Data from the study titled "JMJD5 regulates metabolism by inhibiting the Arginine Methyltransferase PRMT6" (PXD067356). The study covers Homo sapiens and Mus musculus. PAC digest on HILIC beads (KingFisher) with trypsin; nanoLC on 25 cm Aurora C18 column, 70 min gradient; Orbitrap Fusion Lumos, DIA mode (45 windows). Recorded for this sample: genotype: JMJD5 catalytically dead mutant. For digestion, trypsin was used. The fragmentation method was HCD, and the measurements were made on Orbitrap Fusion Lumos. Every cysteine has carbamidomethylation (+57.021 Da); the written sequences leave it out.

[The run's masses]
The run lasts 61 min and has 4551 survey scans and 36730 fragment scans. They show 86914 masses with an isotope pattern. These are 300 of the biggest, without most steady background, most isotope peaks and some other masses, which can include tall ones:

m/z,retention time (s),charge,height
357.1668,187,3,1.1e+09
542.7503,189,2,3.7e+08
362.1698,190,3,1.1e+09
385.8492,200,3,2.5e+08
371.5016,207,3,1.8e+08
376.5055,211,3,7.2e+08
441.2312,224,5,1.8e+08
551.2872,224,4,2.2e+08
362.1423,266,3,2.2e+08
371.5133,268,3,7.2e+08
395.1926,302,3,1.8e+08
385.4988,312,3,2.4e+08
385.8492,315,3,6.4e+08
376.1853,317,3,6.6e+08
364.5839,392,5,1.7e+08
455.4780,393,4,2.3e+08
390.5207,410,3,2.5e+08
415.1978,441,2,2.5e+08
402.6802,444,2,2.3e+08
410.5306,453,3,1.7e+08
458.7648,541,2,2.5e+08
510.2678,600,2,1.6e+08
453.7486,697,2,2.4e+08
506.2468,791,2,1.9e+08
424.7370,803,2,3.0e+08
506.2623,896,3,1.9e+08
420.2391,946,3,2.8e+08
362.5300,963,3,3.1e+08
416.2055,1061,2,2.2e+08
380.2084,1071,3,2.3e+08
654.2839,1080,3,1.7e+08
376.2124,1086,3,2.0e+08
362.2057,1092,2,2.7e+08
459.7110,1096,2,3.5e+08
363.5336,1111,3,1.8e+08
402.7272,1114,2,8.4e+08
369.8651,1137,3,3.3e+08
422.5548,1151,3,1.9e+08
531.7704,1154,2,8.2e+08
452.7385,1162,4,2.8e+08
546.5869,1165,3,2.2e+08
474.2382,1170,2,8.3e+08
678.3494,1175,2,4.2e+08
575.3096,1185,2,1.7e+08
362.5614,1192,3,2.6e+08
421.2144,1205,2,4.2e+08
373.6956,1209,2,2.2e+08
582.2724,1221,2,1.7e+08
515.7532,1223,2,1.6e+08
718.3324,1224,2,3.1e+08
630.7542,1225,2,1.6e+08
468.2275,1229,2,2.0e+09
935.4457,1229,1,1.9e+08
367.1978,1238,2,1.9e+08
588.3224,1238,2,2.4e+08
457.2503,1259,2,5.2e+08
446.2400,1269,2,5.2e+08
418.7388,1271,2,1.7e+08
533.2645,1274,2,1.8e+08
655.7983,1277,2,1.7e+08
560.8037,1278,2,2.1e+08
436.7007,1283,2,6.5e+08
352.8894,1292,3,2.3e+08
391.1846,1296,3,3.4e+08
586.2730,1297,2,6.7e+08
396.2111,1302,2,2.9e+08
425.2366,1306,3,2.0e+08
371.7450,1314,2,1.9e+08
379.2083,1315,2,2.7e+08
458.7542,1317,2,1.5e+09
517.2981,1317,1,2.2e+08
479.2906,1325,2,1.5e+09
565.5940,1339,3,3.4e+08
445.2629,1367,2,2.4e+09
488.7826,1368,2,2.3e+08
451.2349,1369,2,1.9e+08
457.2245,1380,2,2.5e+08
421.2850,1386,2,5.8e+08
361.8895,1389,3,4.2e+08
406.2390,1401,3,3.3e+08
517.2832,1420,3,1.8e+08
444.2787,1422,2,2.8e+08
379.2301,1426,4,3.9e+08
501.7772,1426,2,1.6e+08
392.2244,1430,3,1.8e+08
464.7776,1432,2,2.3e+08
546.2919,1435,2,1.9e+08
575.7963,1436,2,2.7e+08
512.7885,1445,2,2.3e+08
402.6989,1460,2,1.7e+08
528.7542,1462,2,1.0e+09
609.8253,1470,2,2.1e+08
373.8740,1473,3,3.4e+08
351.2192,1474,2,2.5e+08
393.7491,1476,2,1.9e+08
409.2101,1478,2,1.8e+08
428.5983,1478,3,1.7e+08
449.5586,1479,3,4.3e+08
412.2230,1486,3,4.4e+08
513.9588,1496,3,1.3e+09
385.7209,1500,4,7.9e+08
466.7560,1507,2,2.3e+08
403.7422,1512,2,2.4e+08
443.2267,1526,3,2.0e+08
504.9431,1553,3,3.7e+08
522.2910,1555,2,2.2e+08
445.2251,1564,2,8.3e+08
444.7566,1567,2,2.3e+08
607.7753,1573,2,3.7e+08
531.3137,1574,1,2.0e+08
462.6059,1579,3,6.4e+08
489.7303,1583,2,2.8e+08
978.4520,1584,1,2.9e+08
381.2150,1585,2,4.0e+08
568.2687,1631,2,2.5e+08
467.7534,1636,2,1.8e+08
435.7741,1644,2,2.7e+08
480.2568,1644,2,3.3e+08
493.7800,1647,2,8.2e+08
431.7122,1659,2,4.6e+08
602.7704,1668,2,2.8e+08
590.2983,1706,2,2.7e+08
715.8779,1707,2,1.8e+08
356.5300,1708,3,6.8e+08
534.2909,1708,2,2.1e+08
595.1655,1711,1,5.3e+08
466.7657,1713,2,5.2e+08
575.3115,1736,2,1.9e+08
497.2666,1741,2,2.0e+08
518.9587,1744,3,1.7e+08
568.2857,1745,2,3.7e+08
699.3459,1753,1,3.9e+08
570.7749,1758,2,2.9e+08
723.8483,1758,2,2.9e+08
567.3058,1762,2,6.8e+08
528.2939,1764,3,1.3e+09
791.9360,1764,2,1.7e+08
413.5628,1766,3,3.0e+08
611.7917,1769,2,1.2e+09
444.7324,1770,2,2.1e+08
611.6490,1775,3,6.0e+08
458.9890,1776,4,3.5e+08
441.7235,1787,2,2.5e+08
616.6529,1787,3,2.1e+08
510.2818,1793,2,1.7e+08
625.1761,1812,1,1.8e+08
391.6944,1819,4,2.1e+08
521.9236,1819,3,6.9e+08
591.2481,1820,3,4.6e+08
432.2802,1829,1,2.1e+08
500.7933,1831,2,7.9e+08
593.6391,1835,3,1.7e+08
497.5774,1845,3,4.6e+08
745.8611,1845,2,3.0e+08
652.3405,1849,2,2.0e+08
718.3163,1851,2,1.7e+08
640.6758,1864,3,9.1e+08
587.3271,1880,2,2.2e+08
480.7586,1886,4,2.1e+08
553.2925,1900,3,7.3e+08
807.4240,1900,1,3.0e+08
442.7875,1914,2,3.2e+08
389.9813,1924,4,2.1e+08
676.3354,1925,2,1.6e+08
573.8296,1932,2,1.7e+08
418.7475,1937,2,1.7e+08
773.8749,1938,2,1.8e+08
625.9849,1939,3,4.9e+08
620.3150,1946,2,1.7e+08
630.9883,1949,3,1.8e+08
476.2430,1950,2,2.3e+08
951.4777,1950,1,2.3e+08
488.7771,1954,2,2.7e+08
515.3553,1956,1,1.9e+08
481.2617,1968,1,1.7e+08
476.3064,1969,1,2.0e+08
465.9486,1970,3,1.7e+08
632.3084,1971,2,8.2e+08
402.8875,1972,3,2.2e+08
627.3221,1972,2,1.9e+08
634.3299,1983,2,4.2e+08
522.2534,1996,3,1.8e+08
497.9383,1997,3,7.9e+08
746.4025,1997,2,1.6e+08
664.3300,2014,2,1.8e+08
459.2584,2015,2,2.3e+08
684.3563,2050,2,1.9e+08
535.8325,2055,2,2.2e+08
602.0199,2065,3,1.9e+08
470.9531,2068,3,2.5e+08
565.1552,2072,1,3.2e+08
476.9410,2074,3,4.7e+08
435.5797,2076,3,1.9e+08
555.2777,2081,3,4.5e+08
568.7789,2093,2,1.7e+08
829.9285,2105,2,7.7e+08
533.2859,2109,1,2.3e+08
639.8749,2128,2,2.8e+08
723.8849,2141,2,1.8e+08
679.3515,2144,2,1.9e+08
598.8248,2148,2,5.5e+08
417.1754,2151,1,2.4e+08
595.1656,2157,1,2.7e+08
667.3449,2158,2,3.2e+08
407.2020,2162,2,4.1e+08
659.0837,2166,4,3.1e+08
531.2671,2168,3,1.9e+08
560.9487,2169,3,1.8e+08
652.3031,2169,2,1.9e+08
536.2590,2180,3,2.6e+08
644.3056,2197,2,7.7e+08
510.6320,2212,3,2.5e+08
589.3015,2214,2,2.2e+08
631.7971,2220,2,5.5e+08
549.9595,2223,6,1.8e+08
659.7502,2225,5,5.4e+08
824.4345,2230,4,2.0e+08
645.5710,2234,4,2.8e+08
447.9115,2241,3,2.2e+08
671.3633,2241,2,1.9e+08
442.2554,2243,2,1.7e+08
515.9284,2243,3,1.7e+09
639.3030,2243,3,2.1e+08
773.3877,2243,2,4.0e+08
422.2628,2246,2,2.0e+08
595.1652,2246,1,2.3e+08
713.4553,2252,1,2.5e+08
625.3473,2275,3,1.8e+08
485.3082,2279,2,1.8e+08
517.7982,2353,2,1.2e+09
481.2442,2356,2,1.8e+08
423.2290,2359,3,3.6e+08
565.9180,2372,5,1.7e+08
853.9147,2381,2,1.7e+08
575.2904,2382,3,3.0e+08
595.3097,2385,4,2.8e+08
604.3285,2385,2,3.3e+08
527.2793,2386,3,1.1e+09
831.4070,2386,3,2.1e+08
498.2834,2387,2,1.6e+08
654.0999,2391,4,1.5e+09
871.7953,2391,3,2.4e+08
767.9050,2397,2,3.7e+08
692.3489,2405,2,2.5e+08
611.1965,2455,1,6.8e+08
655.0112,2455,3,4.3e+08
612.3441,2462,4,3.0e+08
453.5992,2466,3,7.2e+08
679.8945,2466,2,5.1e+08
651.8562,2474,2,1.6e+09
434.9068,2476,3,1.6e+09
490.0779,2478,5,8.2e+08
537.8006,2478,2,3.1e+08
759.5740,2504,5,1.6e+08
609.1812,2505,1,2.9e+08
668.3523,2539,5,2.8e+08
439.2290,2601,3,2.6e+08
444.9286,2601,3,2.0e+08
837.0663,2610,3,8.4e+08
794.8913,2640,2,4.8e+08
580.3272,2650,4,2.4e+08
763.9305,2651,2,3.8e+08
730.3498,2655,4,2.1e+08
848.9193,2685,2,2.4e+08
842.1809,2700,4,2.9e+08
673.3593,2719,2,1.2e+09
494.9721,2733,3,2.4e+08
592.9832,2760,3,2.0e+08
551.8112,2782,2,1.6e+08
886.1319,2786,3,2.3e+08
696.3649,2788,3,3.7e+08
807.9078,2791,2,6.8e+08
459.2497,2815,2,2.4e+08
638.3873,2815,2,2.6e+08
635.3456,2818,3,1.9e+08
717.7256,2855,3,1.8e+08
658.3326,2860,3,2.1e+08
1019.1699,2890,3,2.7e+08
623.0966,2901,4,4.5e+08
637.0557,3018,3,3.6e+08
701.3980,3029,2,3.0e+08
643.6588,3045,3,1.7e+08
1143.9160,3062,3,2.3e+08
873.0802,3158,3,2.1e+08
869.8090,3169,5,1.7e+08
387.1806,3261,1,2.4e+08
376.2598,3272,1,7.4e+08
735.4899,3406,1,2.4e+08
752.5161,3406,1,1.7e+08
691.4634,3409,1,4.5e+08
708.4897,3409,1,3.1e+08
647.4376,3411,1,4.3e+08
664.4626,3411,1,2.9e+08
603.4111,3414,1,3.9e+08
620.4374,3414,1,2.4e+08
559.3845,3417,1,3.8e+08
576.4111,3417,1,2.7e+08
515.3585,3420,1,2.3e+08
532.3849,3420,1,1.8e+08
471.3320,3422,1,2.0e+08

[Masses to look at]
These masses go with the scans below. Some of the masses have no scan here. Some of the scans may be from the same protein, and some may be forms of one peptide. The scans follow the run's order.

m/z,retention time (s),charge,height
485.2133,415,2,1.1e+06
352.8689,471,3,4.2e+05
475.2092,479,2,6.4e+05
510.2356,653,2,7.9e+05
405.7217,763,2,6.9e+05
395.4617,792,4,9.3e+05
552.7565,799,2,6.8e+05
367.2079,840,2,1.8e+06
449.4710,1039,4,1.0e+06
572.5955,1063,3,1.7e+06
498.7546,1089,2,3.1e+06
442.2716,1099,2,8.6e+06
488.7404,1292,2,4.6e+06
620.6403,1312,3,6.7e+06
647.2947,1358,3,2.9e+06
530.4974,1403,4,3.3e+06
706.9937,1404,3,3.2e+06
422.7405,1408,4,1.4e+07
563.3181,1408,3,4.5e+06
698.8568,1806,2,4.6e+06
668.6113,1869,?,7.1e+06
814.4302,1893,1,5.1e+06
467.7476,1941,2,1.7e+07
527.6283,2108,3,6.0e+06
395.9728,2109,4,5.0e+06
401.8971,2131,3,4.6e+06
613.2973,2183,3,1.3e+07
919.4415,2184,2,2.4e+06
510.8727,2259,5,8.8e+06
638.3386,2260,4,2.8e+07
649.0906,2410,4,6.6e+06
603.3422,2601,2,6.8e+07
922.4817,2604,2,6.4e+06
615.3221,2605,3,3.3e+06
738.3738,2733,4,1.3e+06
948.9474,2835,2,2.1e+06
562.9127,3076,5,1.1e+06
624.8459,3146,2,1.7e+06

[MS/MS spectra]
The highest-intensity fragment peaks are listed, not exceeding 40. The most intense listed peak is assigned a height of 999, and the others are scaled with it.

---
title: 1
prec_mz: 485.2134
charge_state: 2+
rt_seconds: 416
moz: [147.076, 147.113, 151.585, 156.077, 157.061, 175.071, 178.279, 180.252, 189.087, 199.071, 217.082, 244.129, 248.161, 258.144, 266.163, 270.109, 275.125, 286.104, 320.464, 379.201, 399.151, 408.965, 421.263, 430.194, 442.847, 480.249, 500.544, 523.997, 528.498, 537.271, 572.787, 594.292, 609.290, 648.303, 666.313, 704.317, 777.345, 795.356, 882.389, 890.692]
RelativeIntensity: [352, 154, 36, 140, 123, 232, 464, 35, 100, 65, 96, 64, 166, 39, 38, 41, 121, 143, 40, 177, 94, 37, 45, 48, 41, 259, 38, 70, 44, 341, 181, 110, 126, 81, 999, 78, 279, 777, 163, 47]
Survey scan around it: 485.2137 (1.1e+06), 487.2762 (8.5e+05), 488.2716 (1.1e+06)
Peak annotations: 147.113 y1 +K | 248.161 y2 +T | 379.201 y3 +M | 480.249 y4 +T | 609.290 y5 +E | 666.313 y6 +G | 795.356 y7 +E | 882.389 y8 +S | 175.071 b2 +SS | 648.303 y6-H2O | 777.345 y7-H2O | 157.061 b2-H2O | 286.104 b3-H2O | 147.076 a2 | 189.087 int. SE-CO | 199.071 int. SE-H2O | 217.082 int. SE
Ranking: {"SSEGETMTK": "99%"}

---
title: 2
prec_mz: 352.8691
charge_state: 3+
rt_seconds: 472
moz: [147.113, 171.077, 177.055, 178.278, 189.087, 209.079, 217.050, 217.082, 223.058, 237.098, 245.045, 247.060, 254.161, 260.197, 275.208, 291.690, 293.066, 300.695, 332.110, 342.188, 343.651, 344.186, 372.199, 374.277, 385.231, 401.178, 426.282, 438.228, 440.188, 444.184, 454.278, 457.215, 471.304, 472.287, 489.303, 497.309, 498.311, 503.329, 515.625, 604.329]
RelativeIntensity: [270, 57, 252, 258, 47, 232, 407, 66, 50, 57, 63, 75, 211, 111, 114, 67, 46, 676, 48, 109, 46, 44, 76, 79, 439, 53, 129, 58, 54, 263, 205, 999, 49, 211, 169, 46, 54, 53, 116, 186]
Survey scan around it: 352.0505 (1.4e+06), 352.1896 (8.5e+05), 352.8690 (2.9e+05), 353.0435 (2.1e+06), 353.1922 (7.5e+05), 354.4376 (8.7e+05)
Peak annotations: 147.113 y1 +K | 503.329 y4 +RLS | 300.695 y5^2+ +P | 342.188 b3 +NAR | 457.215 b4 +D | 291.690 y5-H2O^2+ | 440.188 b4-NH3 | 454.278 int. PRLS
Ranking: {"NARDPRLSK": "95%"}

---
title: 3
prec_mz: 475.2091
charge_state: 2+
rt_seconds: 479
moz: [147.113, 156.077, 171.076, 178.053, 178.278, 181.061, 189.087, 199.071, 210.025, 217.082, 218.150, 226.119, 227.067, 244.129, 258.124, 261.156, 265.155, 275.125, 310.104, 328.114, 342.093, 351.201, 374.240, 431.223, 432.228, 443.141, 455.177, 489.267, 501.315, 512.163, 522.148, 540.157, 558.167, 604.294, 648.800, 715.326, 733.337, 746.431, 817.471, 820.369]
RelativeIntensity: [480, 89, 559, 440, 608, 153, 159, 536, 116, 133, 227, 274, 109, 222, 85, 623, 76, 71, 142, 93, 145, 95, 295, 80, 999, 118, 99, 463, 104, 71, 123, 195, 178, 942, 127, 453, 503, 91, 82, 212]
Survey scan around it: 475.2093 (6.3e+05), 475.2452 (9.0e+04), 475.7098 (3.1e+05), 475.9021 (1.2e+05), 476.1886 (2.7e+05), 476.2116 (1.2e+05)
Peak annotations: 147.113 y1 +K | 261.156 y2 +N | 374.240 y3 +L | 489.267 y4 +D | 604.294 y5 +D | 733.337 y6 +E | 820.369 y7 +S | 217.082 b2 +ES | 244.129 y2-NH3 | 715.326 y6-H2O | 199.071 b2-H2O | 328.114 b3-H2O | 443.141 b4-H2O | 558.167 b5-H2O | 189.087 a2
Ranking: {"ESEDDLNK": "99%"}

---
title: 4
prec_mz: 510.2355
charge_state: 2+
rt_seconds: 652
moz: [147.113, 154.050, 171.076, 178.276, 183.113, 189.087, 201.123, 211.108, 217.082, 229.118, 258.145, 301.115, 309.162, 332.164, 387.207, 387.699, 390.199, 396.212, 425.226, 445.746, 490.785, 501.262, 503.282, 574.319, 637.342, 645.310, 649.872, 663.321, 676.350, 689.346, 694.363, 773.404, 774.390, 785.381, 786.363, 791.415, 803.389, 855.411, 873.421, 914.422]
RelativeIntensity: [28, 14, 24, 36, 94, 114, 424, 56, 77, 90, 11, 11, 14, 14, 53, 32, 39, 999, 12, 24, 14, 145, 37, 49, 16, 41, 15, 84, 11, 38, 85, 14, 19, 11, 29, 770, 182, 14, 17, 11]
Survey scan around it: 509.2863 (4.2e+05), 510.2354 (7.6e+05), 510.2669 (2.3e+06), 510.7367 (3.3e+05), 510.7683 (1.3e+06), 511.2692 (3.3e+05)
Peak annotations: 147.113 y1 +K | 390.199 y3 +NE | 503.282 y4 +L | 574.319 y5 +A | 689.346 y6 +D | 803.389 y7 +N | 217.082 b2 +SE | 258.145 y2-H2O | 785.381 y7-H2O | 786.363 y7-NH3 | 914.422 y8-H2O | 189.087 a2
Ranking: {"SENDALNEK": "99%"}
Probable second peptide in the scan: EVPGNRGYK, 2+, precursor 510.27. Ions: 229.118 b2 | 637.342 y5 | 694.363 y6 | 791.415 y7 | 873.421 b8

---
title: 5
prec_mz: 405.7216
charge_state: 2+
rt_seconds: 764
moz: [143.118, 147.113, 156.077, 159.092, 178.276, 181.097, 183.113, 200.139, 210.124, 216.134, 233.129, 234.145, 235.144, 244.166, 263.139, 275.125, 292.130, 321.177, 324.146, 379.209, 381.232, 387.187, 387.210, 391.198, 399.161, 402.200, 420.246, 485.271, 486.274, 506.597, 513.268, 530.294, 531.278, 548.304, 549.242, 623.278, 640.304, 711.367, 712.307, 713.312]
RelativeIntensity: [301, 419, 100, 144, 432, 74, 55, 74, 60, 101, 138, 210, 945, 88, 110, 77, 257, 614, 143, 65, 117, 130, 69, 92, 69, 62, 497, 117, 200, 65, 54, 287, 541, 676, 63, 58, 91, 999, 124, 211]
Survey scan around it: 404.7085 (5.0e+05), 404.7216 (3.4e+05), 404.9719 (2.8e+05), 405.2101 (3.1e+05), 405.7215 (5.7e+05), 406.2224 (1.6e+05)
Peak annotations: 147.113 y1 +K | 234.145 y2 +S | 321.177 y3 +S | 420.246 y4 +V | 548.304 y5 +Q | 711.367 y6 +Y | 263.139 b2 +VY | 391.198 b3 +Q | 216.134 y2-H2O | 530.294 y5-H2O | 531.278 y5-NH3 | 235.144 a2 | 292.130 int. YQ | 402.200 int. QVSS
Ranking: {"VYQVSSK": "99%"}

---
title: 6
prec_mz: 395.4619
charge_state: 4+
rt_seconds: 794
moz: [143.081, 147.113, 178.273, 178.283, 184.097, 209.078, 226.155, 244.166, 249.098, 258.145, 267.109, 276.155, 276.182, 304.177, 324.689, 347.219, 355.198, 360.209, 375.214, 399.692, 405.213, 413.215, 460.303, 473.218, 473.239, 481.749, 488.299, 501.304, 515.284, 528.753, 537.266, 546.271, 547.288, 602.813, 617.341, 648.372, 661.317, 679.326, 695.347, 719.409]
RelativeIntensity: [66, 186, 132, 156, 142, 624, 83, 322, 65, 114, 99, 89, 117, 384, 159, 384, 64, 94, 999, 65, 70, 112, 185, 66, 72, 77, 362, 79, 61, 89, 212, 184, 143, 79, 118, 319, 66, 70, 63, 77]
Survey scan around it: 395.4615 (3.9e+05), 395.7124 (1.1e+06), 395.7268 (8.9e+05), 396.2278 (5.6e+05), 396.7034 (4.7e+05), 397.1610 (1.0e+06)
Peak annotations: 147.113 y1 +K | 276.155 y2 +E | 413.215 y3 +H | 184.097 y4^3+ +H | 481.749 y7^2+ +QQR | 546.271 y8^2+ +E | 602.813 y9^2+ +L | 304.177 b2 +RF | 375.214 b3 +A | 488.299 b4 +L | 617.341 b5 +E | 515.284 b8^2+ +QQR | 258.145 y2-H2O | 473.239 y7-NH3^2+ | 537.266 y8-H2O^2+ | 276.182 a2 | 347.219 a3 | 460.303 a4 | 249.098 int. HE-H2O | 267.109 int. HE
Ranking: {"RFALEQQRHHEK": "99%"}
Probable second peptide in the scan: AAFKEPK, 2+, precursor 395.73. Ions: 143.081 b2 | 244.166 y2 | 501.304 y4 | 547.288 b5 | 648.372 y5 | 719.409 y6

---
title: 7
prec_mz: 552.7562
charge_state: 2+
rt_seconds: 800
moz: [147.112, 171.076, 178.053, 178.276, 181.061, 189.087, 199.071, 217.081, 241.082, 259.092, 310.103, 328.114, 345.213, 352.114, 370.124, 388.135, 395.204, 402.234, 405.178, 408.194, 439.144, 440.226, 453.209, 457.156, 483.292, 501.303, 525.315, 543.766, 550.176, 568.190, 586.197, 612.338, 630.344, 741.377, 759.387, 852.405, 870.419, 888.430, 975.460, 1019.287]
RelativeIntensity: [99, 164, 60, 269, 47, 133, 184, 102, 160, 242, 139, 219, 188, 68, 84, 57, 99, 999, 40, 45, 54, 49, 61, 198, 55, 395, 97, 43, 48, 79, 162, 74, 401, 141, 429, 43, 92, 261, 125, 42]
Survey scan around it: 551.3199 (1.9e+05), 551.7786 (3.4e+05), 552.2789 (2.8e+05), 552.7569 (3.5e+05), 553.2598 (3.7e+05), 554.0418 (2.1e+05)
Peak annotations: 147.112 y1 +K | 345.213 y3 +PT | 402.234 y4 +G | 501.303 y5 +V | 630.344 y6 +E | 759.387 y7 +E | 888.430 y8 +E | 975.460 y9 +S | 217.081 b2 +ES | 483.292 y5-H2O | 612.338 y6-H2O | 741.377 y7-H2O | 870.419 y8-H2O | 199.071 b2-H2O | 328.114 b3-H2O | 457.156 b4-H2O | 586.197 b5-H2O | 189.087 a2 | 241.082 int. EE-H2O | 259.092 int. EE | 370.124 int. EEE-H2O | 388.135 int. EEE
Ranking: {"ESEEEVGPTK": "99%"}

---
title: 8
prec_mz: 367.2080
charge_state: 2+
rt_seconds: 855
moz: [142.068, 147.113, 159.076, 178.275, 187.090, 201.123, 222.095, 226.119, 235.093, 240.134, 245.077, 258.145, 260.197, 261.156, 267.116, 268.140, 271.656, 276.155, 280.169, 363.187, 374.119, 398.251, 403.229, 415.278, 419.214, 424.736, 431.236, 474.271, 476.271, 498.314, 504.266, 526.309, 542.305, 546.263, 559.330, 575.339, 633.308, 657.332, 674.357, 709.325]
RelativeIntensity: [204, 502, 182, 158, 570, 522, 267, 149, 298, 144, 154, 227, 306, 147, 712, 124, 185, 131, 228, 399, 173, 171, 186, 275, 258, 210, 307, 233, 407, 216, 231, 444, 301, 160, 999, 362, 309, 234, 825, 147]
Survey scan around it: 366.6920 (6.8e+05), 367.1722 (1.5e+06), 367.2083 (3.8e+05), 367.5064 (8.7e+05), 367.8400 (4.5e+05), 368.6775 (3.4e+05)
Peak annotations: 147.113 y1 +K | 276.155 y2 +E | 363.187 y3 +S | 476.271 y4 +L | 575.339 y5 +V | 159.076 b2 +SA | 258.145 b3 +V | 240.134 b3-H2O
Ranking: {"SAVLSEK": "95%"}

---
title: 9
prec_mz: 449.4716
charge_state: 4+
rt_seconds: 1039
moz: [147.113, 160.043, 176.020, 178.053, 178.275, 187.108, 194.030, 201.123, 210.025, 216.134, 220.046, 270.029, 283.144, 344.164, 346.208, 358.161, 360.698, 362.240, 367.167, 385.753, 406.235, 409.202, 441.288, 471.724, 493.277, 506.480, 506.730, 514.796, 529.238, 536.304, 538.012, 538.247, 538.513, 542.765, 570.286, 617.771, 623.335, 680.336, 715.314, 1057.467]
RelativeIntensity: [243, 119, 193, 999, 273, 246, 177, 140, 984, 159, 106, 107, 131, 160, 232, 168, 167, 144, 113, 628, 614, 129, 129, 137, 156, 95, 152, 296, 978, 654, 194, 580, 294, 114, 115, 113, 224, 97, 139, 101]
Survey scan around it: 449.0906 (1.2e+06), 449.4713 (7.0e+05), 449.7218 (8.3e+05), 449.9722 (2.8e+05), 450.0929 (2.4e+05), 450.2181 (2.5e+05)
Peak annotations: 147.113 y1 +K | 362.240 y3 +SK | 536.304 y5 +SS | 623.335 y6 +S | 360.698 y7^2+ +P | 367.167 b6^2+ | 538.247 b9^2+ +VQD | 216.134 y4-H2O^2+ | 409.202 y8-H2O^2+ | 715.314 b6-H2O | 358.161 b6-H2O^2+ | 471.724 b8-H2O^2+ | 1057.467 b9-H2O | 529.238 b9-H2O^2+
Ranking: {"EEHSLHVQDPSSSSKK": "90%"}

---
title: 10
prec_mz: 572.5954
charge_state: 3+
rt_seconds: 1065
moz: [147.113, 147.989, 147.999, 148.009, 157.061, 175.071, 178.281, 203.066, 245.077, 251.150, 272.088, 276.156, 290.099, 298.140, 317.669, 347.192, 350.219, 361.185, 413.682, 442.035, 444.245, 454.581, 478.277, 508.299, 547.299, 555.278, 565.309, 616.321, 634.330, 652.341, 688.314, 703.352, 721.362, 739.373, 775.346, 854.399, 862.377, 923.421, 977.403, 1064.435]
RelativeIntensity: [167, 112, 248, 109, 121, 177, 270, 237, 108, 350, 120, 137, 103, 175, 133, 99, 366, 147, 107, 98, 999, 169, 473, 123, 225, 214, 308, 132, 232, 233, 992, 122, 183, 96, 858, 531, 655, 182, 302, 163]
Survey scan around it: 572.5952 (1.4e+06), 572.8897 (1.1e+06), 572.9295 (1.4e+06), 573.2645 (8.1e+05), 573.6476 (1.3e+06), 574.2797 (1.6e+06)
Peak annotations: 147.113 y1 +K | 276.156 y2 +E | 347.192 y3 +A | 444.245 y4 +P | 688.314 y6 +DE | 775.346 y7 +S | 862.377 y8 +S | 977.403 y9 +D | 1064.435 y10 +S | 251.150 b2 +IH | 350.219 b3 +V | 478.277 b4 +Q | 565.309 b5 +S | 652.341 b6 +S | 739.373 b7 +S | 854.399 b8 +D | 555.278 y5-H2O | 547.299 b5-H2O | 634.330 b6-H2O | 317.669 b6-H2O^2+ | 721.362 b7-H2O | 361.185 b7-H2O^2+ | 923.421 b9-H2O | 157.061 int. SS-H2O | 175.071 int. SS | 203.066 int. SD | 245.077 int. DE | 272.088 int. SSD-H2O | 290.099 int. SSD | 298.140 int. EPA
Ranking: {"IHVQSSSDSSDEPAEK": "99%"}

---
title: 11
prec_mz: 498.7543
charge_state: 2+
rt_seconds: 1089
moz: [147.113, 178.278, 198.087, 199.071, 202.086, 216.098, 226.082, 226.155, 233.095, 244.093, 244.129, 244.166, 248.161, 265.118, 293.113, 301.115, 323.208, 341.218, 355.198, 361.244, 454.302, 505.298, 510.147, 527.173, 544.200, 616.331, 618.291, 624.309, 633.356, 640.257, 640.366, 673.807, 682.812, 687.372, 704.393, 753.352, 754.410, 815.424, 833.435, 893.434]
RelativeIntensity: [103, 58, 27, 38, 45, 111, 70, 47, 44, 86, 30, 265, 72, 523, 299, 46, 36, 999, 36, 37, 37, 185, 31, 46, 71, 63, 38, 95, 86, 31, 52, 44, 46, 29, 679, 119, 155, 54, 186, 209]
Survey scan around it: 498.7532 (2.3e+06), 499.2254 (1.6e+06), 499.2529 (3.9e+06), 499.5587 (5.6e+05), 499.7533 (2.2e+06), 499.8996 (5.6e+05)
Peak annotations: 147.113 y1 +K | 248.161 y2 +T | 361.244 y3 +L | 505.298 y5 +GS | 633.356 y6 +Q | 704.393 y7 +A | 833.435 y8 +E | 293.113 b2 +YE | 616.331 y6-NH3 | 687.372 y7-NH3 | 815.424 y8-H2O | 265.118 a2
Ranking: {"YEAQGSLTK": "99%"}
Probable second peptide in the scan: NENDAIPPK, 2+, precursor 499.25. Ions: 244.093 b2 | 244.166 y2 | 341.218 y3 | 454.302 y4 | 544.200 b5 | 640.366 y6 | 754.410 y7

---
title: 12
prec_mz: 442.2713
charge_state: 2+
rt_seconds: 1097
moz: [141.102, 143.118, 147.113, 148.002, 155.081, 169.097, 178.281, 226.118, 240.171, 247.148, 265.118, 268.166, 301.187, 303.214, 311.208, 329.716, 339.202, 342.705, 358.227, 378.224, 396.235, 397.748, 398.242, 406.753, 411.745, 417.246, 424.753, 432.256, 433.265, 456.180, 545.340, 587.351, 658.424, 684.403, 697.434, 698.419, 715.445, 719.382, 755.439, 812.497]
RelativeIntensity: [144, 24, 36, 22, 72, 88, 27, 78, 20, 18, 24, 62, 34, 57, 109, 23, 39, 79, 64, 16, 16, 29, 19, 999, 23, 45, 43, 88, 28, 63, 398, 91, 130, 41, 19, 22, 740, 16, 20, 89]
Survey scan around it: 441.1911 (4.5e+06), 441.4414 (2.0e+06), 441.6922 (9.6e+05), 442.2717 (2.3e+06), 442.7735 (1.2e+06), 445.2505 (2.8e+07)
Peak annotations: 147.113 y1 +K | 303.214 y2 +R | 432.256 y3 +E | 545.340 y4 +I | 658.424 y5 +I | 329.716 y5^2+ | 715.445 y6 +G | 358.227 y6^2+ | 812.497 y7 +P | 406.753 y7^2+ | 169.097 b2 +AP | 226.118 b3 +G | 339.202 b4 +I | 697.434 y6-H2O | 698.419 y6-NH3 | 397.748 y7-H2O^2+ | 398.242 y7-NH3^2+ | 141.102 a2 | 311.208 a4 | 433.265 precursor-H2O^2+ | 155.081 int. PG | 268.166 int. PGI
Ranking: {"APGIIERK": "99%"}

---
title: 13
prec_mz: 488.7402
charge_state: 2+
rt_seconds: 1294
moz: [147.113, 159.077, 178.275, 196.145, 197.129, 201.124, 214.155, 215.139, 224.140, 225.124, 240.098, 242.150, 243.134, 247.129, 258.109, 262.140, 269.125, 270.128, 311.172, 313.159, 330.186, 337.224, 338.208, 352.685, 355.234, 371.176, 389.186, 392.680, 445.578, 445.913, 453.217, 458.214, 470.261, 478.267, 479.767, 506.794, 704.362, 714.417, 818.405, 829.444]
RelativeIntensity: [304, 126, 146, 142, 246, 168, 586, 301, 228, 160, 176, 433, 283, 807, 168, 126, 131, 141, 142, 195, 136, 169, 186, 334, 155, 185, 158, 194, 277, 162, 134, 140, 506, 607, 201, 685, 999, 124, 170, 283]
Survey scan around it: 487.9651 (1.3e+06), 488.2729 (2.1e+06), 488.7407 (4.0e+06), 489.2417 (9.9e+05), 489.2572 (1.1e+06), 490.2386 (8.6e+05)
Peak annotations: 147.113 y1 +K | 478.267 y4 +PSF | 704.362 y6 +PE | 352.685 y6^2+ | 818.405 y7 +N | 453.217 y8^2+ +S | 159.077 b2 +AS
Ranking: {"ASNPEPSFK": "99%"}

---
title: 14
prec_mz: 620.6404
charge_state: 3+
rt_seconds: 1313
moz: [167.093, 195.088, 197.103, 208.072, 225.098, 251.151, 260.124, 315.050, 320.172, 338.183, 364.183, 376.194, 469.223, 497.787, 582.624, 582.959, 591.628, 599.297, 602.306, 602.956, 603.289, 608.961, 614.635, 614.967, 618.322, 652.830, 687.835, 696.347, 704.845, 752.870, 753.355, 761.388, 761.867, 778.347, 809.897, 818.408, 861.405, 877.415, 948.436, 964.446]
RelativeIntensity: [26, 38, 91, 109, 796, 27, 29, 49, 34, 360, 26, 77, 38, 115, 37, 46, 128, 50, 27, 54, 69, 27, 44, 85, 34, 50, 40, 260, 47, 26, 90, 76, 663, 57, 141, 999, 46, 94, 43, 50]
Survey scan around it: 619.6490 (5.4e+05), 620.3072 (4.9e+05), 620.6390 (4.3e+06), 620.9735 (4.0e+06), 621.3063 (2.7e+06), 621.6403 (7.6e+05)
Peak annotations: 376.194 y3 +SRN | 861.405 y8 | 948.436 y9 +S | 602.306 y11^2+ +VR | 652.830 y12^2+ +T | 696.347 y13^2+ +S | 761.867 y14^2+ +M | 818.408 y15^2+ +L | 591.628 y16^3+ +H | 225.098 b2 +SH | 338.183 b3 +L | 469.223 b4 +M | 687.835 y13-NH3^2+ | 753.355 y14-NH3^2+ | 809.897 y15-NH3^2+ | 320.172 b3-H2O | 197.103 a2 | 614.635 precursor-H2O^3+ | 614.967 precursor-NH3^3+ | 251.151 int. HL | 260.124 int. TAS
Ranking: {"SHLMSTVRSPTASESRN": "99%"}

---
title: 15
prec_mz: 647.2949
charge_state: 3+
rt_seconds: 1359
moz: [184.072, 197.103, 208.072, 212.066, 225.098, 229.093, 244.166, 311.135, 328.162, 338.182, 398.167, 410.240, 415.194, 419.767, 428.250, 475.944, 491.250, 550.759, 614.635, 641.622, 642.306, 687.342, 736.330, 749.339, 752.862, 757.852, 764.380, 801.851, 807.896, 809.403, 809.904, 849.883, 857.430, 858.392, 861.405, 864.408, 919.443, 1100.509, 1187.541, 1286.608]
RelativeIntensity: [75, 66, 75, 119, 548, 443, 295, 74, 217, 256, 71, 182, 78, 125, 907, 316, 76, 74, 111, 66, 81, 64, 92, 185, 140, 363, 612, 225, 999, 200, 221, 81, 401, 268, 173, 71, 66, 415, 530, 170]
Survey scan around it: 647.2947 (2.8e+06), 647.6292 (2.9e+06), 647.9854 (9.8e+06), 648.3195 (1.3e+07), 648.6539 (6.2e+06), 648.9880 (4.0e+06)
Against scan 14, the neutral mass is about 79.96 Da heavier. The peaks in common include that scan's b2, b3 and y8. Moved by the same mass, divided by the ion's charge: scan 14's y13^2+ to 736.330, y14^2+ to 801.851, y15^2+ to 858.392.
Peak annotations: 861.405 y8 | 736.330 y13^2+ | 801.851 y14^2+ +M | 858.392 y15^2+ +L | 225.098 b2 +SH | 338.182 b3 +L | 687.342 y13-H3PO4^2+ | 752.862 y14-H3PO4^2+ | 809.403 y15-H3PO4^2+ | 849.883 y15-NH3^2+ | 491.250 b9-H3PO4^2+ | 197.103 a2 | 614.635 precursor-H3PO4^3+ | 641.622 precursor-NH3^3+ | 809.904 y15-H3PO4^2+ M+1
Ranking: {"SHLMSTVRS(ph)PTASESRN": "70%", "SHLMS(ph)TVRSPTASESRN": "15%"}

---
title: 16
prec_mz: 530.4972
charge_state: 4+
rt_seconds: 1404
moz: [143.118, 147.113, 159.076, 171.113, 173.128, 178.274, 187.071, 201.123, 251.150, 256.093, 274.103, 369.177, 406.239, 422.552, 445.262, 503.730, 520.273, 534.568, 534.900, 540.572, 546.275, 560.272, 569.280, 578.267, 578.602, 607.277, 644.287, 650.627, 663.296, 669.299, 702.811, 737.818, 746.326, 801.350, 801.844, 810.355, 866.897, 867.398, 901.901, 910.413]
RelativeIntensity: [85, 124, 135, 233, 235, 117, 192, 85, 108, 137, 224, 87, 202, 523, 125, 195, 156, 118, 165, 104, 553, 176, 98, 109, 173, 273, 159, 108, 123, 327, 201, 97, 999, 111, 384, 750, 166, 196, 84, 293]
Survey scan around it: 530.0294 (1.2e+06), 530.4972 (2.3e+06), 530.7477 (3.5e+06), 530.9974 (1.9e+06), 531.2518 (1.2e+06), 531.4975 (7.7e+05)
Peak annotations: 147.113 y1 +K | 520.273 y6 | 702.811 y13^2+ | 746.326 y14^2+ +S | 810.355 y15^2+ +Q | 540.572 y15^3+ | 866.897 y16^2+ +L | 578.267 y16^3+ | 910.413 y17^2+ +S | 607.277 y17^3+ | 669.299 y19^3+ +GE | 171.113 b2 +LG | 737.818 y14-NH3^2+ | 801.350 y15-H2O^2+ | 801.844 y15-NH3^2+ | 901.901 y17-NH3^2+ | 369.177 b4-H2O | 143.118 a2 | 159.076 int. SA | 173.128 int. SL-CO | 187.071 int. GE | 201.123 int. SL | 256.093 int. GES-H2O | 274.103 int. GES | 578.602 y16^3+ M+1 | 867.398 y16^2+ M+1
Ranking: {"LGESLQSAERACCHSTGAGK": "90%"}

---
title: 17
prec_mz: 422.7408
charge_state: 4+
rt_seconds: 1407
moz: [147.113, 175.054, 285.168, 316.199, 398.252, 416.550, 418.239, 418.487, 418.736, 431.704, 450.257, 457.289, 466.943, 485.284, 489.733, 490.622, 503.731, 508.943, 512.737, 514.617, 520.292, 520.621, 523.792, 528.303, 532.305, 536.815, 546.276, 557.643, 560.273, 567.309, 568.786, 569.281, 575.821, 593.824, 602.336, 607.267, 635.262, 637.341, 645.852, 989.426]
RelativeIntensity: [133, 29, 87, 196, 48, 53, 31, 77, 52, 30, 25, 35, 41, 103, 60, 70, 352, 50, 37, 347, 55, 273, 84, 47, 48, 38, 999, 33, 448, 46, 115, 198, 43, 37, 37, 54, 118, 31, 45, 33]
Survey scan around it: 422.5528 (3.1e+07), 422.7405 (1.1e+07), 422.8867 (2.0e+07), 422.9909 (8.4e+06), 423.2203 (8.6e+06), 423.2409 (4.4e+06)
Peak annotations: 147.113 y1 +K | 536.815 y10^2+ | 602.336 y11^2+ +M | 645.852 y12^2+ +S | 285.168 b2 +RQ | 398.252 b3 +L | 485.284 b4 +S | 514.617 b14^3+ | 528.303 y10-NH3^2+ | 593.824 y11-NH3^2+ | 637.341 y12-NH3^2+ | 457.289 a4 | 418.239 precursor-H2O^4+ | 418.487 precursor-NH3^4+ | 418.736 precursor-NH3^4+ M+1
Ranking: {"RQLSMTLRGGRGIDK": "90%"}

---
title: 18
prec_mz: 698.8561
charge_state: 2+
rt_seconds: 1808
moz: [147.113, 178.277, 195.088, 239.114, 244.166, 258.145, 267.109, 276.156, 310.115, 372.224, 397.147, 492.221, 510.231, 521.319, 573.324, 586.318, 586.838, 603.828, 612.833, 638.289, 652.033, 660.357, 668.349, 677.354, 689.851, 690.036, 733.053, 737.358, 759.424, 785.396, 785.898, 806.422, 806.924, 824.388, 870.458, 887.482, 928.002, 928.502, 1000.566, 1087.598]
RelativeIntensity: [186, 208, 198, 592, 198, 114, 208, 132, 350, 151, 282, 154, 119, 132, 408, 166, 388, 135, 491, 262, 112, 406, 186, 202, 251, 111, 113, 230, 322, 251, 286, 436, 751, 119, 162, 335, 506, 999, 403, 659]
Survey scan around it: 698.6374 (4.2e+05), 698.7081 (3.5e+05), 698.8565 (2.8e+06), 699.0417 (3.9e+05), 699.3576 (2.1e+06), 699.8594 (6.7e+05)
Peak annotations: 147.113 y1 +K | 276.156 y2 +E | 573.324 y5 +PSL | 660.357 y6 +S | 759.424 y7 +V | 887.482 y8 +Q | 1000.566 y9 +L | 1087.598 y10 +S | 612.833 y11^2+ +H | 310.115 b2 +(carb)-EH | 397.147 b3 +S | 510.231 b4 +L | 638.289 b5 +Q | 737.358 b6 +V | 824.388 b7 +S | 258.145 y2-H2O | 870.458 y8-NH3 | 603.828 y11-H2O^2+ | 492.221 b4-H2O | 689.851 precursor-H2O^2+
Ranking: {"(carb)-EHSLQVSPSLEK": "85%"}

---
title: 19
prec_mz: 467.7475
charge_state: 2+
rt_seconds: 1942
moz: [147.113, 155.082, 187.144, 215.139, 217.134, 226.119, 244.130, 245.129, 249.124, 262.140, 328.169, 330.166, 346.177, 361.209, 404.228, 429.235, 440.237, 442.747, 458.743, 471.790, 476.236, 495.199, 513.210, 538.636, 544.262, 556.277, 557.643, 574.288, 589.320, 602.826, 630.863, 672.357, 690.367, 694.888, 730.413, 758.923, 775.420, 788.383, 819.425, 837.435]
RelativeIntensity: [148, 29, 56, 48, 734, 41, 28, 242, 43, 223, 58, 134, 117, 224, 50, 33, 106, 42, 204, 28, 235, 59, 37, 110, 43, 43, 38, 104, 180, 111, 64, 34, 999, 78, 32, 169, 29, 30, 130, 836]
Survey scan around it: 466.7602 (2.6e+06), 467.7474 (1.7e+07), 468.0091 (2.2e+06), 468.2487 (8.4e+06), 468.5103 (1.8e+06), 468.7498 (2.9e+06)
Peak annotations: 147.113 y1 +K | 262.140 y2 +D | 361.209 y3 +V | 476.236 y4 +D | 589.320 y5 +I | 690.367 y6 +T | 837.435 y7 +F | 245.129 b2 +PF | 346.177 b3 +T | 574.288 b5 +ID | 788.383 b7 +VD | 244.130 y2-H2O | 672.357 y6-H2O | 819.425 y7-H2O | 328.169 b3-H2O | 556.277 b5-H2O | 217.134 a2 | 458.743 precursor-H2O^2+ | 187.144 int. TI-CO | 215.139 int. TI | 249.124 int. FT | 330.166 int. TID | 429.235 int. TIDV
Ranking: {"PFTIDVDK": "99%"}

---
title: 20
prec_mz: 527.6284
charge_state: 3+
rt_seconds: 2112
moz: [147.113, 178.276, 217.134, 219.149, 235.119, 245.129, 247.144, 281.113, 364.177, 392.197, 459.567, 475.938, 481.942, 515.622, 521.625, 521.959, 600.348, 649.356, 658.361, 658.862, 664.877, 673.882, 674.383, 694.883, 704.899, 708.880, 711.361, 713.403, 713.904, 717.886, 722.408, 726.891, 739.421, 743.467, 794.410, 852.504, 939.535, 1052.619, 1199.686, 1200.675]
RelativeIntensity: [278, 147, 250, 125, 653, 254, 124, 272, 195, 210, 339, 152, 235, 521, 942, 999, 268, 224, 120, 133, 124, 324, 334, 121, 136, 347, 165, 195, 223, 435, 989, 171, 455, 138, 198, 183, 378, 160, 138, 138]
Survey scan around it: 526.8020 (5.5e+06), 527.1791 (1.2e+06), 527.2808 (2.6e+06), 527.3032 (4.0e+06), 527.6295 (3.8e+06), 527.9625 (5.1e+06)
Peak annotations: 147.113 y1 +K | 739.421 y6 | 852.504 y7 +L | 939.535 y8 +S | 1052.619 y9 +L | 1199.686 y10 +F | 600.348 y10^2+ | 673.882 y11^2+ +F | 722.408 y12^2+ +P | 481.942 y12^3+ | 235.119 b2 +HP | 649.356 b11^2+ | 717.886 b12^2+ +H | 664.877 y11-H2O^2+ | 713.403 y12-H2O^2+ | 364.177 b3-H2O | 711.361 b6-H2O | 708.880 b12-H2O^2+ | 521.625 precursor-H2O^3+ | 217.134 int. PF-CO | 245.129 int. PF | 392.197 int. PFF | 521.959 precursor-H2O^3+ M+1 | 674.383 y11^2+ M+1 | 713.904 y12-H2O^2+ M+1
Ranking: {"HPFFLSLGERIHK": "99%"}

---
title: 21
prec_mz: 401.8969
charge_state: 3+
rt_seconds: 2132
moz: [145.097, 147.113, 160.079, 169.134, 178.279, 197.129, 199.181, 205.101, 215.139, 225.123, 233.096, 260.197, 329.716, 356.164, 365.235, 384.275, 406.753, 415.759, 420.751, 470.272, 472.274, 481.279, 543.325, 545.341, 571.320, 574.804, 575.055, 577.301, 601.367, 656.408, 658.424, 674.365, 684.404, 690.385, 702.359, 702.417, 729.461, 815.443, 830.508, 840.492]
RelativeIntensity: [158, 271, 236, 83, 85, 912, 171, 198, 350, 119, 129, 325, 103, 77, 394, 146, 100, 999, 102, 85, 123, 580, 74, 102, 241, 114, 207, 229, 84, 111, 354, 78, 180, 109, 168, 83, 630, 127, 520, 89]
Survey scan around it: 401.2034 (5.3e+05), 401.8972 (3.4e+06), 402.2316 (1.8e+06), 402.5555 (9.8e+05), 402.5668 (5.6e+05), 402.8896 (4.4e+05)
Peak annotations: 147.113 y1 +K | 260.197 y2 +L | 545.341 y4 +RE | 658.424 y5 +L | 329.716 y5^2+ | 729.461 y6 +A | 365.235 y6^2+ | 830.508 y7 +T | 415.759 y7^2+ | 481.279 y8^2+ +M | 815.443 b7 | 406.753 y7-H2O^2+ | 472.274 y8-H2O^2+ | 225.123 b2-H2O | 356.164 b3-H2O | 215.139 a2 | 205.101 int. MT-CO | 233.096 int. MT | 470.272 int. ALRE
Ranking: {"ELMTALRELK": "99%"}

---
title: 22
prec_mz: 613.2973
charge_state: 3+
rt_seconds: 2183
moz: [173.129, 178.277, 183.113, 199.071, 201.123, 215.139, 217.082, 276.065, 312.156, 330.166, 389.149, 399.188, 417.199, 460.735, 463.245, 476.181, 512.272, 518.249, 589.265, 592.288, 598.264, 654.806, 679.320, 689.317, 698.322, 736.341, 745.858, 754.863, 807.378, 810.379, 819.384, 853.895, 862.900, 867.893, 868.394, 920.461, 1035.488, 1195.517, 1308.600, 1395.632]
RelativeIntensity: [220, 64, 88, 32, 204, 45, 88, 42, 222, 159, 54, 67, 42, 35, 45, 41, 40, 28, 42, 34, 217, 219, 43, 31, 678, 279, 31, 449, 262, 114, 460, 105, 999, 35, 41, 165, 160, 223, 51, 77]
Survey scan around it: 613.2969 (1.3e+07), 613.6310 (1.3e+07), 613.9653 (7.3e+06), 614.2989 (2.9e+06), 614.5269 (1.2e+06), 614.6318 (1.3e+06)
Peak annotations: 463.245 y3 +RCK | 592.288 y4 +E | 679.320 y5 +S | 736.341 y6 +G | 807.378 y7 +A | 920.461 y8 +L | 460.735 y8^2+ | 1035.488 y9 +D | 518.249 y9^2+ | 1195.517 y10 +C | 598.264 y10^2+ | 1308.600 y11 +L | 654.806 y11^2+ | 1395.632 y12 +S | 698.322 y12^2+ | 754.863 y13^2+ +L | 819.384 y14^2+ +E | 862.900 y15^2+ +S | 201.123 b2 +IS | 330.166 b3 +E | 689.317 y12-H2O^2+ | 745.858 y13-H2O^2+ | 810.379 y14-H2O^2+ | 853.895 y15-H2O^2+ | 183.113 b2-H2O | 312.156 b3-H2O | 512.272 b5-H2O | 173.129 a2 | 199.071 int. SE-H2O | 217.082 int. SE | 276.065 int. CD | 389.149 int. LCD | 417.199 int. SELS | 476.181 int. SLCD
Ranking: {"ISELSLCDLAGSERCK": "99%"}

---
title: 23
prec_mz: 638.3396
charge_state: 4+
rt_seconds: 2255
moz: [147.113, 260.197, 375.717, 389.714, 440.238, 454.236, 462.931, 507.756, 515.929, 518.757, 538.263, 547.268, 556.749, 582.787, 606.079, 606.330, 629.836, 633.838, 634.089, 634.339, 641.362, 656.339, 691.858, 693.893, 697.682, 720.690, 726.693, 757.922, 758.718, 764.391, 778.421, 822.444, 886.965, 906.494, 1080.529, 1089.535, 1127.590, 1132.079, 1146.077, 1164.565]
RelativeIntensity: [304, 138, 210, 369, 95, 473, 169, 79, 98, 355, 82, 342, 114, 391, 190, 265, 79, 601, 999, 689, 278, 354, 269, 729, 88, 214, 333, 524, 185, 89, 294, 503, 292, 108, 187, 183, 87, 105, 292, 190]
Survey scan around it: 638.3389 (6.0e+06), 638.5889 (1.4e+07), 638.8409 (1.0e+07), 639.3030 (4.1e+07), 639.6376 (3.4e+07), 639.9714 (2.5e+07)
Peak annotations: 147.113 y1 +K | 260.197 y2 +L | 693.893 y12^2+ | 462.931 y12^3+ | 757.922 y14^2+ +GA | 822.444 y15^2+ +E | 886.965 y16^2+ +E | 606.079 y21^4+ | 641.362 b5 | 778.421 b6 +H | 389.714 b6^2+ | 454.236 b7^2+ +E | 518.757 b8^2+ +E | 547.268 b9^2+ +G | 1164.565 b10 +A | 582.787 b10^2+ | 697.682 b18^3+ | 1089.535 b19^2+ +S | 726.693 b19^3+ | 1146.077 b20^2+ +L | 764.391 b20^3+ | 538.263 b9-H2O^2+ | 1080.529 b19-H2O^2+ | 633.838 precursor-H2O^4+ | 634.089 precursor-NH3^4+ | 606.330 y21^4+ M+1 | 634.339 precursor-NH3^4+ M+1
Ranking: {"EIRLEHEEGAPCTAIREVSLLK": "90%"}

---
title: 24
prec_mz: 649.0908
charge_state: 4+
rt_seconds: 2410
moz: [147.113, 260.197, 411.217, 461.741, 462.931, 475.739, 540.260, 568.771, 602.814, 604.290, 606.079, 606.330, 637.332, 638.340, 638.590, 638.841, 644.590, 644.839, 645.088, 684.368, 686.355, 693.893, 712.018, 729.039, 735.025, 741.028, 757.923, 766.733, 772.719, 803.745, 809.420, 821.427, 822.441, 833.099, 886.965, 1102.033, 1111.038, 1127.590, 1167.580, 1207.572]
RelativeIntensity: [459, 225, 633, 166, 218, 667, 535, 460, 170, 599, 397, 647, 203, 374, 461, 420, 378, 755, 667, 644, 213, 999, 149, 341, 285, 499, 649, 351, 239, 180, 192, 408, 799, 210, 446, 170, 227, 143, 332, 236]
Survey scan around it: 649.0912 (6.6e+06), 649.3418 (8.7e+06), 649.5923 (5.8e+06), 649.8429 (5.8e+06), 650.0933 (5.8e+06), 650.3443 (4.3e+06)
Peak annotations: 147.113 y1 +K | 260.197 y2 +L | 693.893 y12^2+ | 462.931 y12^3+ | 757.923 y14^2+ +GA | 822.441 y15^2+ +E | 886.965 y16^2+ +E | 637.332 y17^3+ +H | 606.079 y21^4+ | 684.368 b5 | 821.427 b6 +H | 411.217 b6^2+ | 475.739 b7^2+ +E | 540.260 b8^2+ +E | 568.771 b9^2+ +G | 1207.572 b10 +A | 604.290 b10^2+ | 712.018 b18^3+ | 1111.038 b19^2+ +S | 741.028 b19^3+ | 1167.580 b20^2+ +L | 1102.033 b19-H2O^2+ | 644.590 precursor-H2O^4+ | 644.839 precursor-NH3^4+ | 606.330 y21^4+ M+1 | 645.088 precursor-NH3^4+ M+1
Ranking: {"(carb)-EIRLEHEEGAPCTAIREVSLLK": "30%"}

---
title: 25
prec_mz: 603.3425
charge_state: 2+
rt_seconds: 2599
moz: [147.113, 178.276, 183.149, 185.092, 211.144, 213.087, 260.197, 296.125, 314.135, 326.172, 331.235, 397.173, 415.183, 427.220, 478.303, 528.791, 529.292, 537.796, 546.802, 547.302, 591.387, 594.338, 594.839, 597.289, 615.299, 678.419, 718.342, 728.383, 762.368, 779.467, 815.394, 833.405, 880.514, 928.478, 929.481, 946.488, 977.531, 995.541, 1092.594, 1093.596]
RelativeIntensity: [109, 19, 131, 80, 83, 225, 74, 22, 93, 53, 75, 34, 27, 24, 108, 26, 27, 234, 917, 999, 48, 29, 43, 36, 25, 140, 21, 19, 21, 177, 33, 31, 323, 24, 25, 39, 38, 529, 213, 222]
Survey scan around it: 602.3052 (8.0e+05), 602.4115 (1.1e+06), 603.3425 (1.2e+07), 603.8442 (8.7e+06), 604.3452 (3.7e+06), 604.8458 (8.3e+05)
Peak annotations: 147.113 y1 +K | 260.197 y2 +L | 331.235 y3 +A | 478.303 y4 +F | 591.387 y5 +I | 678.419 y6 +S | 779.467 y7 +T | 880.514 y8 +T | 995.541 y9 +D | 1092.594 y10 +P | 546.802 y10^2+ | 211.144 b2 +LP | 326.172 b3 +D | 427.220 b4 +T | 615.299 b6 +TS | 728.383 b7 +I | 946.488 b9 +FA | 977.531 y9-H2O | 537.796 y10-H2O^2+ | 597.289 b6-H2O | 928.478 b9-H2O | 183.149 a2 | 594.338 precursor-H2O^2+ | 185.092 int. PD-CO | 213.087 int. PD | 296.125 int. PDT-H2O | 314.135 int. PDT | 415.183 int. PDTT | 547.302 y10^2+ M+1 | 929.481 b9-H2O M+1 | 1093.596 y10 M+1
Ranking: {"LPDTTSIFALK": "99%"}

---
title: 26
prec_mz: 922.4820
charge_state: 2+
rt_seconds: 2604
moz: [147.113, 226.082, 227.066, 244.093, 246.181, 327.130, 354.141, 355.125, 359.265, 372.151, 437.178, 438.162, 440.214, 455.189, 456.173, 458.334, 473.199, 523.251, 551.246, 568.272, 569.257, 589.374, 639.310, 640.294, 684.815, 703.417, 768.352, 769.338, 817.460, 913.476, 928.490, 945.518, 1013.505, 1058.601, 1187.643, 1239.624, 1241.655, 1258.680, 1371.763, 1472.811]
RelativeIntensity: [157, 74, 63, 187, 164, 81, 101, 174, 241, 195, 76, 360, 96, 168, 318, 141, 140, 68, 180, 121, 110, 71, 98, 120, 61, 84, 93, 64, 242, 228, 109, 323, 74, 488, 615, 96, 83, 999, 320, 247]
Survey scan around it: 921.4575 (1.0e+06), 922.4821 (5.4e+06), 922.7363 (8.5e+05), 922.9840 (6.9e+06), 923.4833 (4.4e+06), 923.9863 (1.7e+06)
Peak annotations: 147.113 y1 +K | 246.181 y2 +V | 359.265 y3 +L | 458.334 y4 +V | 589.374 y5 +M | 703.417 y6 +N | 817.460 y7 +N | 945.518 y8 +Q | 1058.601 y9 +L | 1187.643 y10 +E | 1258.680 y11 +A | 1371.763 y12 +L | 1472.811 y13 +T | 244.093 b2 +QD | 372.151 b3 +Q | 473.199 b4 +T | 928.490 y8-NH3 | 1241.655 y11-NH3 | 226.082 b2-H2O | 227.066 b2-NH3 | 354.141 b3-H2O | 355.125 b3-NH3 | 455.189 b4-H2O | 456.173 b4-NH3 | 568.272 b5-H2O | 569.257 b5-NH3 | 639.310 b6-H2O | 640.294 b6-NH3 | 768.352 b7-H2O | 769.338 b7-NH3 | 913.476 precursor-H2O^2+
Ranking: {"QDQTLAELQNNMVLVK": "99%"}

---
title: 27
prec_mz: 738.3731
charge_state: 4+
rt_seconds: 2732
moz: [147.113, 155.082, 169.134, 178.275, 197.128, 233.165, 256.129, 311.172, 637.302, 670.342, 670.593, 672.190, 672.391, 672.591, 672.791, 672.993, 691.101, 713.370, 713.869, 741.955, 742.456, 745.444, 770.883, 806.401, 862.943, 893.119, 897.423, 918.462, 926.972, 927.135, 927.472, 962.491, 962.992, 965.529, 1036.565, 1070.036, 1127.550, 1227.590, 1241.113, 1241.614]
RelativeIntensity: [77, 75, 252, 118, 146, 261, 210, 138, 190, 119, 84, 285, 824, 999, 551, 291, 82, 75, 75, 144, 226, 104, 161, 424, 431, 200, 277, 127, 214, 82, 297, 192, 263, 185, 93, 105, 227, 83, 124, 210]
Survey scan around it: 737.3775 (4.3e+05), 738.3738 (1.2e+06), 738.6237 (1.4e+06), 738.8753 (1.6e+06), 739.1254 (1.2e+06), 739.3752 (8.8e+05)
Peak annotations: 147.113 y1 +K | 637.302 y5 | 713.370 y12^2+ | 770.883 y13^2+ +D | 806.401 y14^2+ +A | 862.943 y15^2+ +L | 926.972 y16^2+ +Q | 962.491 y17^2+ +A | 1070.036 y19^2+ +SQ | 1127.550 y20^2+ +D | 1241.113 y22^2+ +NI | 893.119 y24^3+ +PV | 918.462 y16-NH3^2+ | 155.082 b2-H2O | 256.129 b3-H2O | 311.172 int. PVN | 713.869 y12^2+ M+1 | 927.472 y16^2+ M+1 | 962.992 y17^2+ M+1 | 1241.614 y22^2+ M+1
Ranking: {"ATTPVNIDSQAQLADDVLRAPHPDMFK": "90%"}

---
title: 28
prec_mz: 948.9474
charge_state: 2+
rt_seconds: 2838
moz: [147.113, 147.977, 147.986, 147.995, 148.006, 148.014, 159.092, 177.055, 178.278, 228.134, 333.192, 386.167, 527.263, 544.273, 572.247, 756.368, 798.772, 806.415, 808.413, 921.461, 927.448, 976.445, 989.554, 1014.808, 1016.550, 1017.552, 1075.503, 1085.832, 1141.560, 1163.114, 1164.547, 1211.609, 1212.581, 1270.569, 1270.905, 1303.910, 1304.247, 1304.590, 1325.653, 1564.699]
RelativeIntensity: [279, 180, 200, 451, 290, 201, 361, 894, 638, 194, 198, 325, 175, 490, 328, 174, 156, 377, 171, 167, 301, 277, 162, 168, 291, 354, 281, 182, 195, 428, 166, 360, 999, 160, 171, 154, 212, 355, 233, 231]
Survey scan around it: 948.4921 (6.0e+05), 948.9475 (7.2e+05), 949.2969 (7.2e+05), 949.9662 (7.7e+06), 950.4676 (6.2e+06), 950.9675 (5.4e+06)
Peak annotations: 147.113 y1 +K | 333.192 y2 +W | 976.445 y8 | 1075.503 y9 +V | 1212.581 y10 +H | 1325.653 y11 +I | 756.368 y12^2+ +W | 386.167 b3 +(carb)-DLN | 572.247 b4 +W | 921.461 b7 +IHV | 1164.547 b9 +QD | 1564.699 b13 | 159.092 imm. W
Ranking: {"(carb)-DLNWIHVQDAEEAWK": "60%"}

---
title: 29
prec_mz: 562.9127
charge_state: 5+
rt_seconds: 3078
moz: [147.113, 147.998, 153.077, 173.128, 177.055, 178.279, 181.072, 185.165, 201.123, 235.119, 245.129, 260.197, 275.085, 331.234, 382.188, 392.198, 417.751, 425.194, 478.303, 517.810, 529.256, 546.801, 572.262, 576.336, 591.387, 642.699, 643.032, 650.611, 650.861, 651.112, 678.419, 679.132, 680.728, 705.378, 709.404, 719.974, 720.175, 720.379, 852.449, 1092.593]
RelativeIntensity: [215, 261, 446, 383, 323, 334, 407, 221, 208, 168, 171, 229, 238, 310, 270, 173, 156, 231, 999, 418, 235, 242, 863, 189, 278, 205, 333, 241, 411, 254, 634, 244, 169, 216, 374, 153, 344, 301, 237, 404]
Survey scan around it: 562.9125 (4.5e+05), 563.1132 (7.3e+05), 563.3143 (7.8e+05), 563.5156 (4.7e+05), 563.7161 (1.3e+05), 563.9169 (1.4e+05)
Relative to scan 25, this peptide measures about 1604.86 Da heavier. Recurring here: scan 25's y1, y2, y3, y4, y5, y6, y10 and y10^2+.
Peak annotations: 147.113 y1 +K | 260.197 y2 +L | 331.234 y3 +A | 478.303 y4 +F | 591.387 y5 +I | 678.419 y6 +S | 1092.593 y10 | 546.801 y10^2+ | 642.699 y17^3+ | 709.404 y19^3+ +SL | 181.072 b1 +(carb)-H | 425.194 b3 +PF | 572.262 b4 +F | 153.077 a1 | 173.128 int. LS-CO | 201.123 int. LS | 245.129 int. PF | 392.198 int. PFF | 643.032 y17^3+ M+1
Ranking: {"(carb)-HPFFLSLGERIHKLPDTTSIFALK": "85%"}

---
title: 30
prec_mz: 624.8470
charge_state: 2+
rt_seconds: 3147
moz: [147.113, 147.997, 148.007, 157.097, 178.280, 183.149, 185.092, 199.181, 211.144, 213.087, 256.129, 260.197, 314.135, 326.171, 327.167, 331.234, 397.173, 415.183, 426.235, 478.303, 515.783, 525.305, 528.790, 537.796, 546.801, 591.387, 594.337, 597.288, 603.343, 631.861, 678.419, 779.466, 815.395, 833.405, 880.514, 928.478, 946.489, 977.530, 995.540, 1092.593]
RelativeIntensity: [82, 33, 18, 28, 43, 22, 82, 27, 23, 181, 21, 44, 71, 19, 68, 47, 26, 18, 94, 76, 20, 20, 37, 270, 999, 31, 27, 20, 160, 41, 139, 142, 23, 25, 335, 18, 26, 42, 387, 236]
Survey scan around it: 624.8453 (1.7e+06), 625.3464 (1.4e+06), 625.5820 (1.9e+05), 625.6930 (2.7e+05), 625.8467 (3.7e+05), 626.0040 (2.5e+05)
Against scan 25, this peptide measures about 43.01 Da heavier. The peaks in common include that scan's y4, y5, y6, y7, y8, y9, y10 and y10^2+.
Peak annotations: 147.113 y1 +K | 260.197 y2 +L | 331.234 y3 +A | 478.303 y4 +F | 591.387 y5 +I | 678.419 y6 +S | 779.466 y7 +T | 880.514 y8 +T | 995.540 y9 +D | 1092.593 y10 +P | 546.801 y10^2+ | 157.097 b1 +(carb)-L | 977.530 y9-H2O | 537.796 y10-H2O^2+ | 185.092 int. PD-CO | 213.087 int. PD | 314.135 int. PDT | 415.183 int. PDTT
Ranking: {"(carb)-LPDTTSIFALK": "85%"}

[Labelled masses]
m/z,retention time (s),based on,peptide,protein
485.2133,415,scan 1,SSEGETMTK,TRPS1
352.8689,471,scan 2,NARDPRLSK,RGS12
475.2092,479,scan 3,ESEDDLNK,HTATSF1
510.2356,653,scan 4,SENDALNEK,MTUS1
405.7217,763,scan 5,VYQVSSK,FMN2
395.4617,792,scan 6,RFALEQQRHHEK,NOP14
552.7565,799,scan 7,ESEEEVGPTK,HTATSF1
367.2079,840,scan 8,SAVLSEK,TRPS1
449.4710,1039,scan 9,EEHSLHVQDPSSSSKK,TRPS1
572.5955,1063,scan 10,IHVQSSSDSSDEPAEK,ARB2A
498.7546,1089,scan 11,YEAQGSLTK,TRPS1
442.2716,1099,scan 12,APGIIERK,ATP synthase subunit alpha (Q3U452)
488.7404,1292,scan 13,ASNPEPSFK,BCOR
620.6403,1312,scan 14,SHLMSTVRSPTASESRN,FLCN
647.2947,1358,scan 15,SHLMSTVRS(ph)PTASESRN (site uncertain),FLCN
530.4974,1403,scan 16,LGESLQSAERACCHSTGAGK,KIF20A
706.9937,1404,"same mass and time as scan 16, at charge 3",LGESLQSAERACCHSTGAGK,KIF20A
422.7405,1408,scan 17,RQLSMTLRGGRGIDK,CDK16
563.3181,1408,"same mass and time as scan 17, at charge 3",RQLSMTLRGGRGIDK,CDK16
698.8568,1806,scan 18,(carb)-EHSLQVSPSLEK,KIF20A
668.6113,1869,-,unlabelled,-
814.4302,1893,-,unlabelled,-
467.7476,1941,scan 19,PFTIDVDK,KIF20A
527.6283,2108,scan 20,HPFFLSLGERIHK,CDK16
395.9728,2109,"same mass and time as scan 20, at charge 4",HPFFLSLGERIHK,CDK16
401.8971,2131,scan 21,ELMTALRELK,PER1
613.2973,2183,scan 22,ISELSLCDLAGSERCK,KIF20A
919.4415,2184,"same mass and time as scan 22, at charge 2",ISELSLCDLAGSERCK,KIF20A
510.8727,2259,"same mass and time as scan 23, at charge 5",EIRLEHEEGAPCTAIREVSLLK,CDK16 (or a close relative)
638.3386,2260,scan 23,EIRLEHEEGAPCTAIREVSLLK,CDK16 (or a close relative)
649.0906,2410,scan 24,(carb)-EIRLEHEEGAPCTAIREVSLLK (only a guess),"CDK16 (or a close relative), if the peptide is right"
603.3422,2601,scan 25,LPDTTSIFALK,CDK16
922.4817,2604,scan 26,QDQTLAELQNNMVLVK,KIF20A
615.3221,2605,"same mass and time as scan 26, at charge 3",QDQTLAELQNNMVLVK,KIF20A
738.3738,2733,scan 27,ATTPVNIDSQAQLADDVLRAPHPDMFK,RGS12
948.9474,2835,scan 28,(carb)-DLNWIHVQDAEEAWK (uncertain),"KIF20A, if the peptide is right"
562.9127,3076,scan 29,(carb)-HPFFLSLGERIHKLPDTTSIFALK,CDK16
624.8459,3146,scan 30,(carb)-LPDTTSIFALK,CDK16

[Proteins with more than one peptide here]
- Scans 1, 8, 9 and 11: 4 peptides of Zinc finger transcription factor Trps1 (TRPS1, Q9UHF7). These scans cover residues 58-73, 77-83, 489-497 and 1004-1012 of its 1281 residues.
- Scans 2 and 27: 2 peptides of Regulator of G-protein signaling 12 (RGS12, O14924). These scans cover residues 778-804 and 1158-1166 of its 1447 residues.
- Scans 3 and 7: 2 peptides of 17S U2 SnRNP complex component HTATSF1 (HTATSF1, O43719). These scans cover residues 520-537 of its 755 residues.
- Scans 16, 18, 19, 22 and 26: 5 peptides of Kinesin-like protein KIF20A (KIF20A, O95235). These scans cover residues 401-416, 526-537, 725-732, 751-770 and 785-800 of its 890 residues. Scan 28 may belong here too.
- Scans 17, 20, 23, 25, 29 and 30: 5 peptides of Cyclin-dependent kinase 16 (CDK16, Q00536). These scans cover residues 9-23, 195-216 and 443-466 of its 496 residues. 1 of the peptides could also come from a close relative. Scan 24 may belong here too.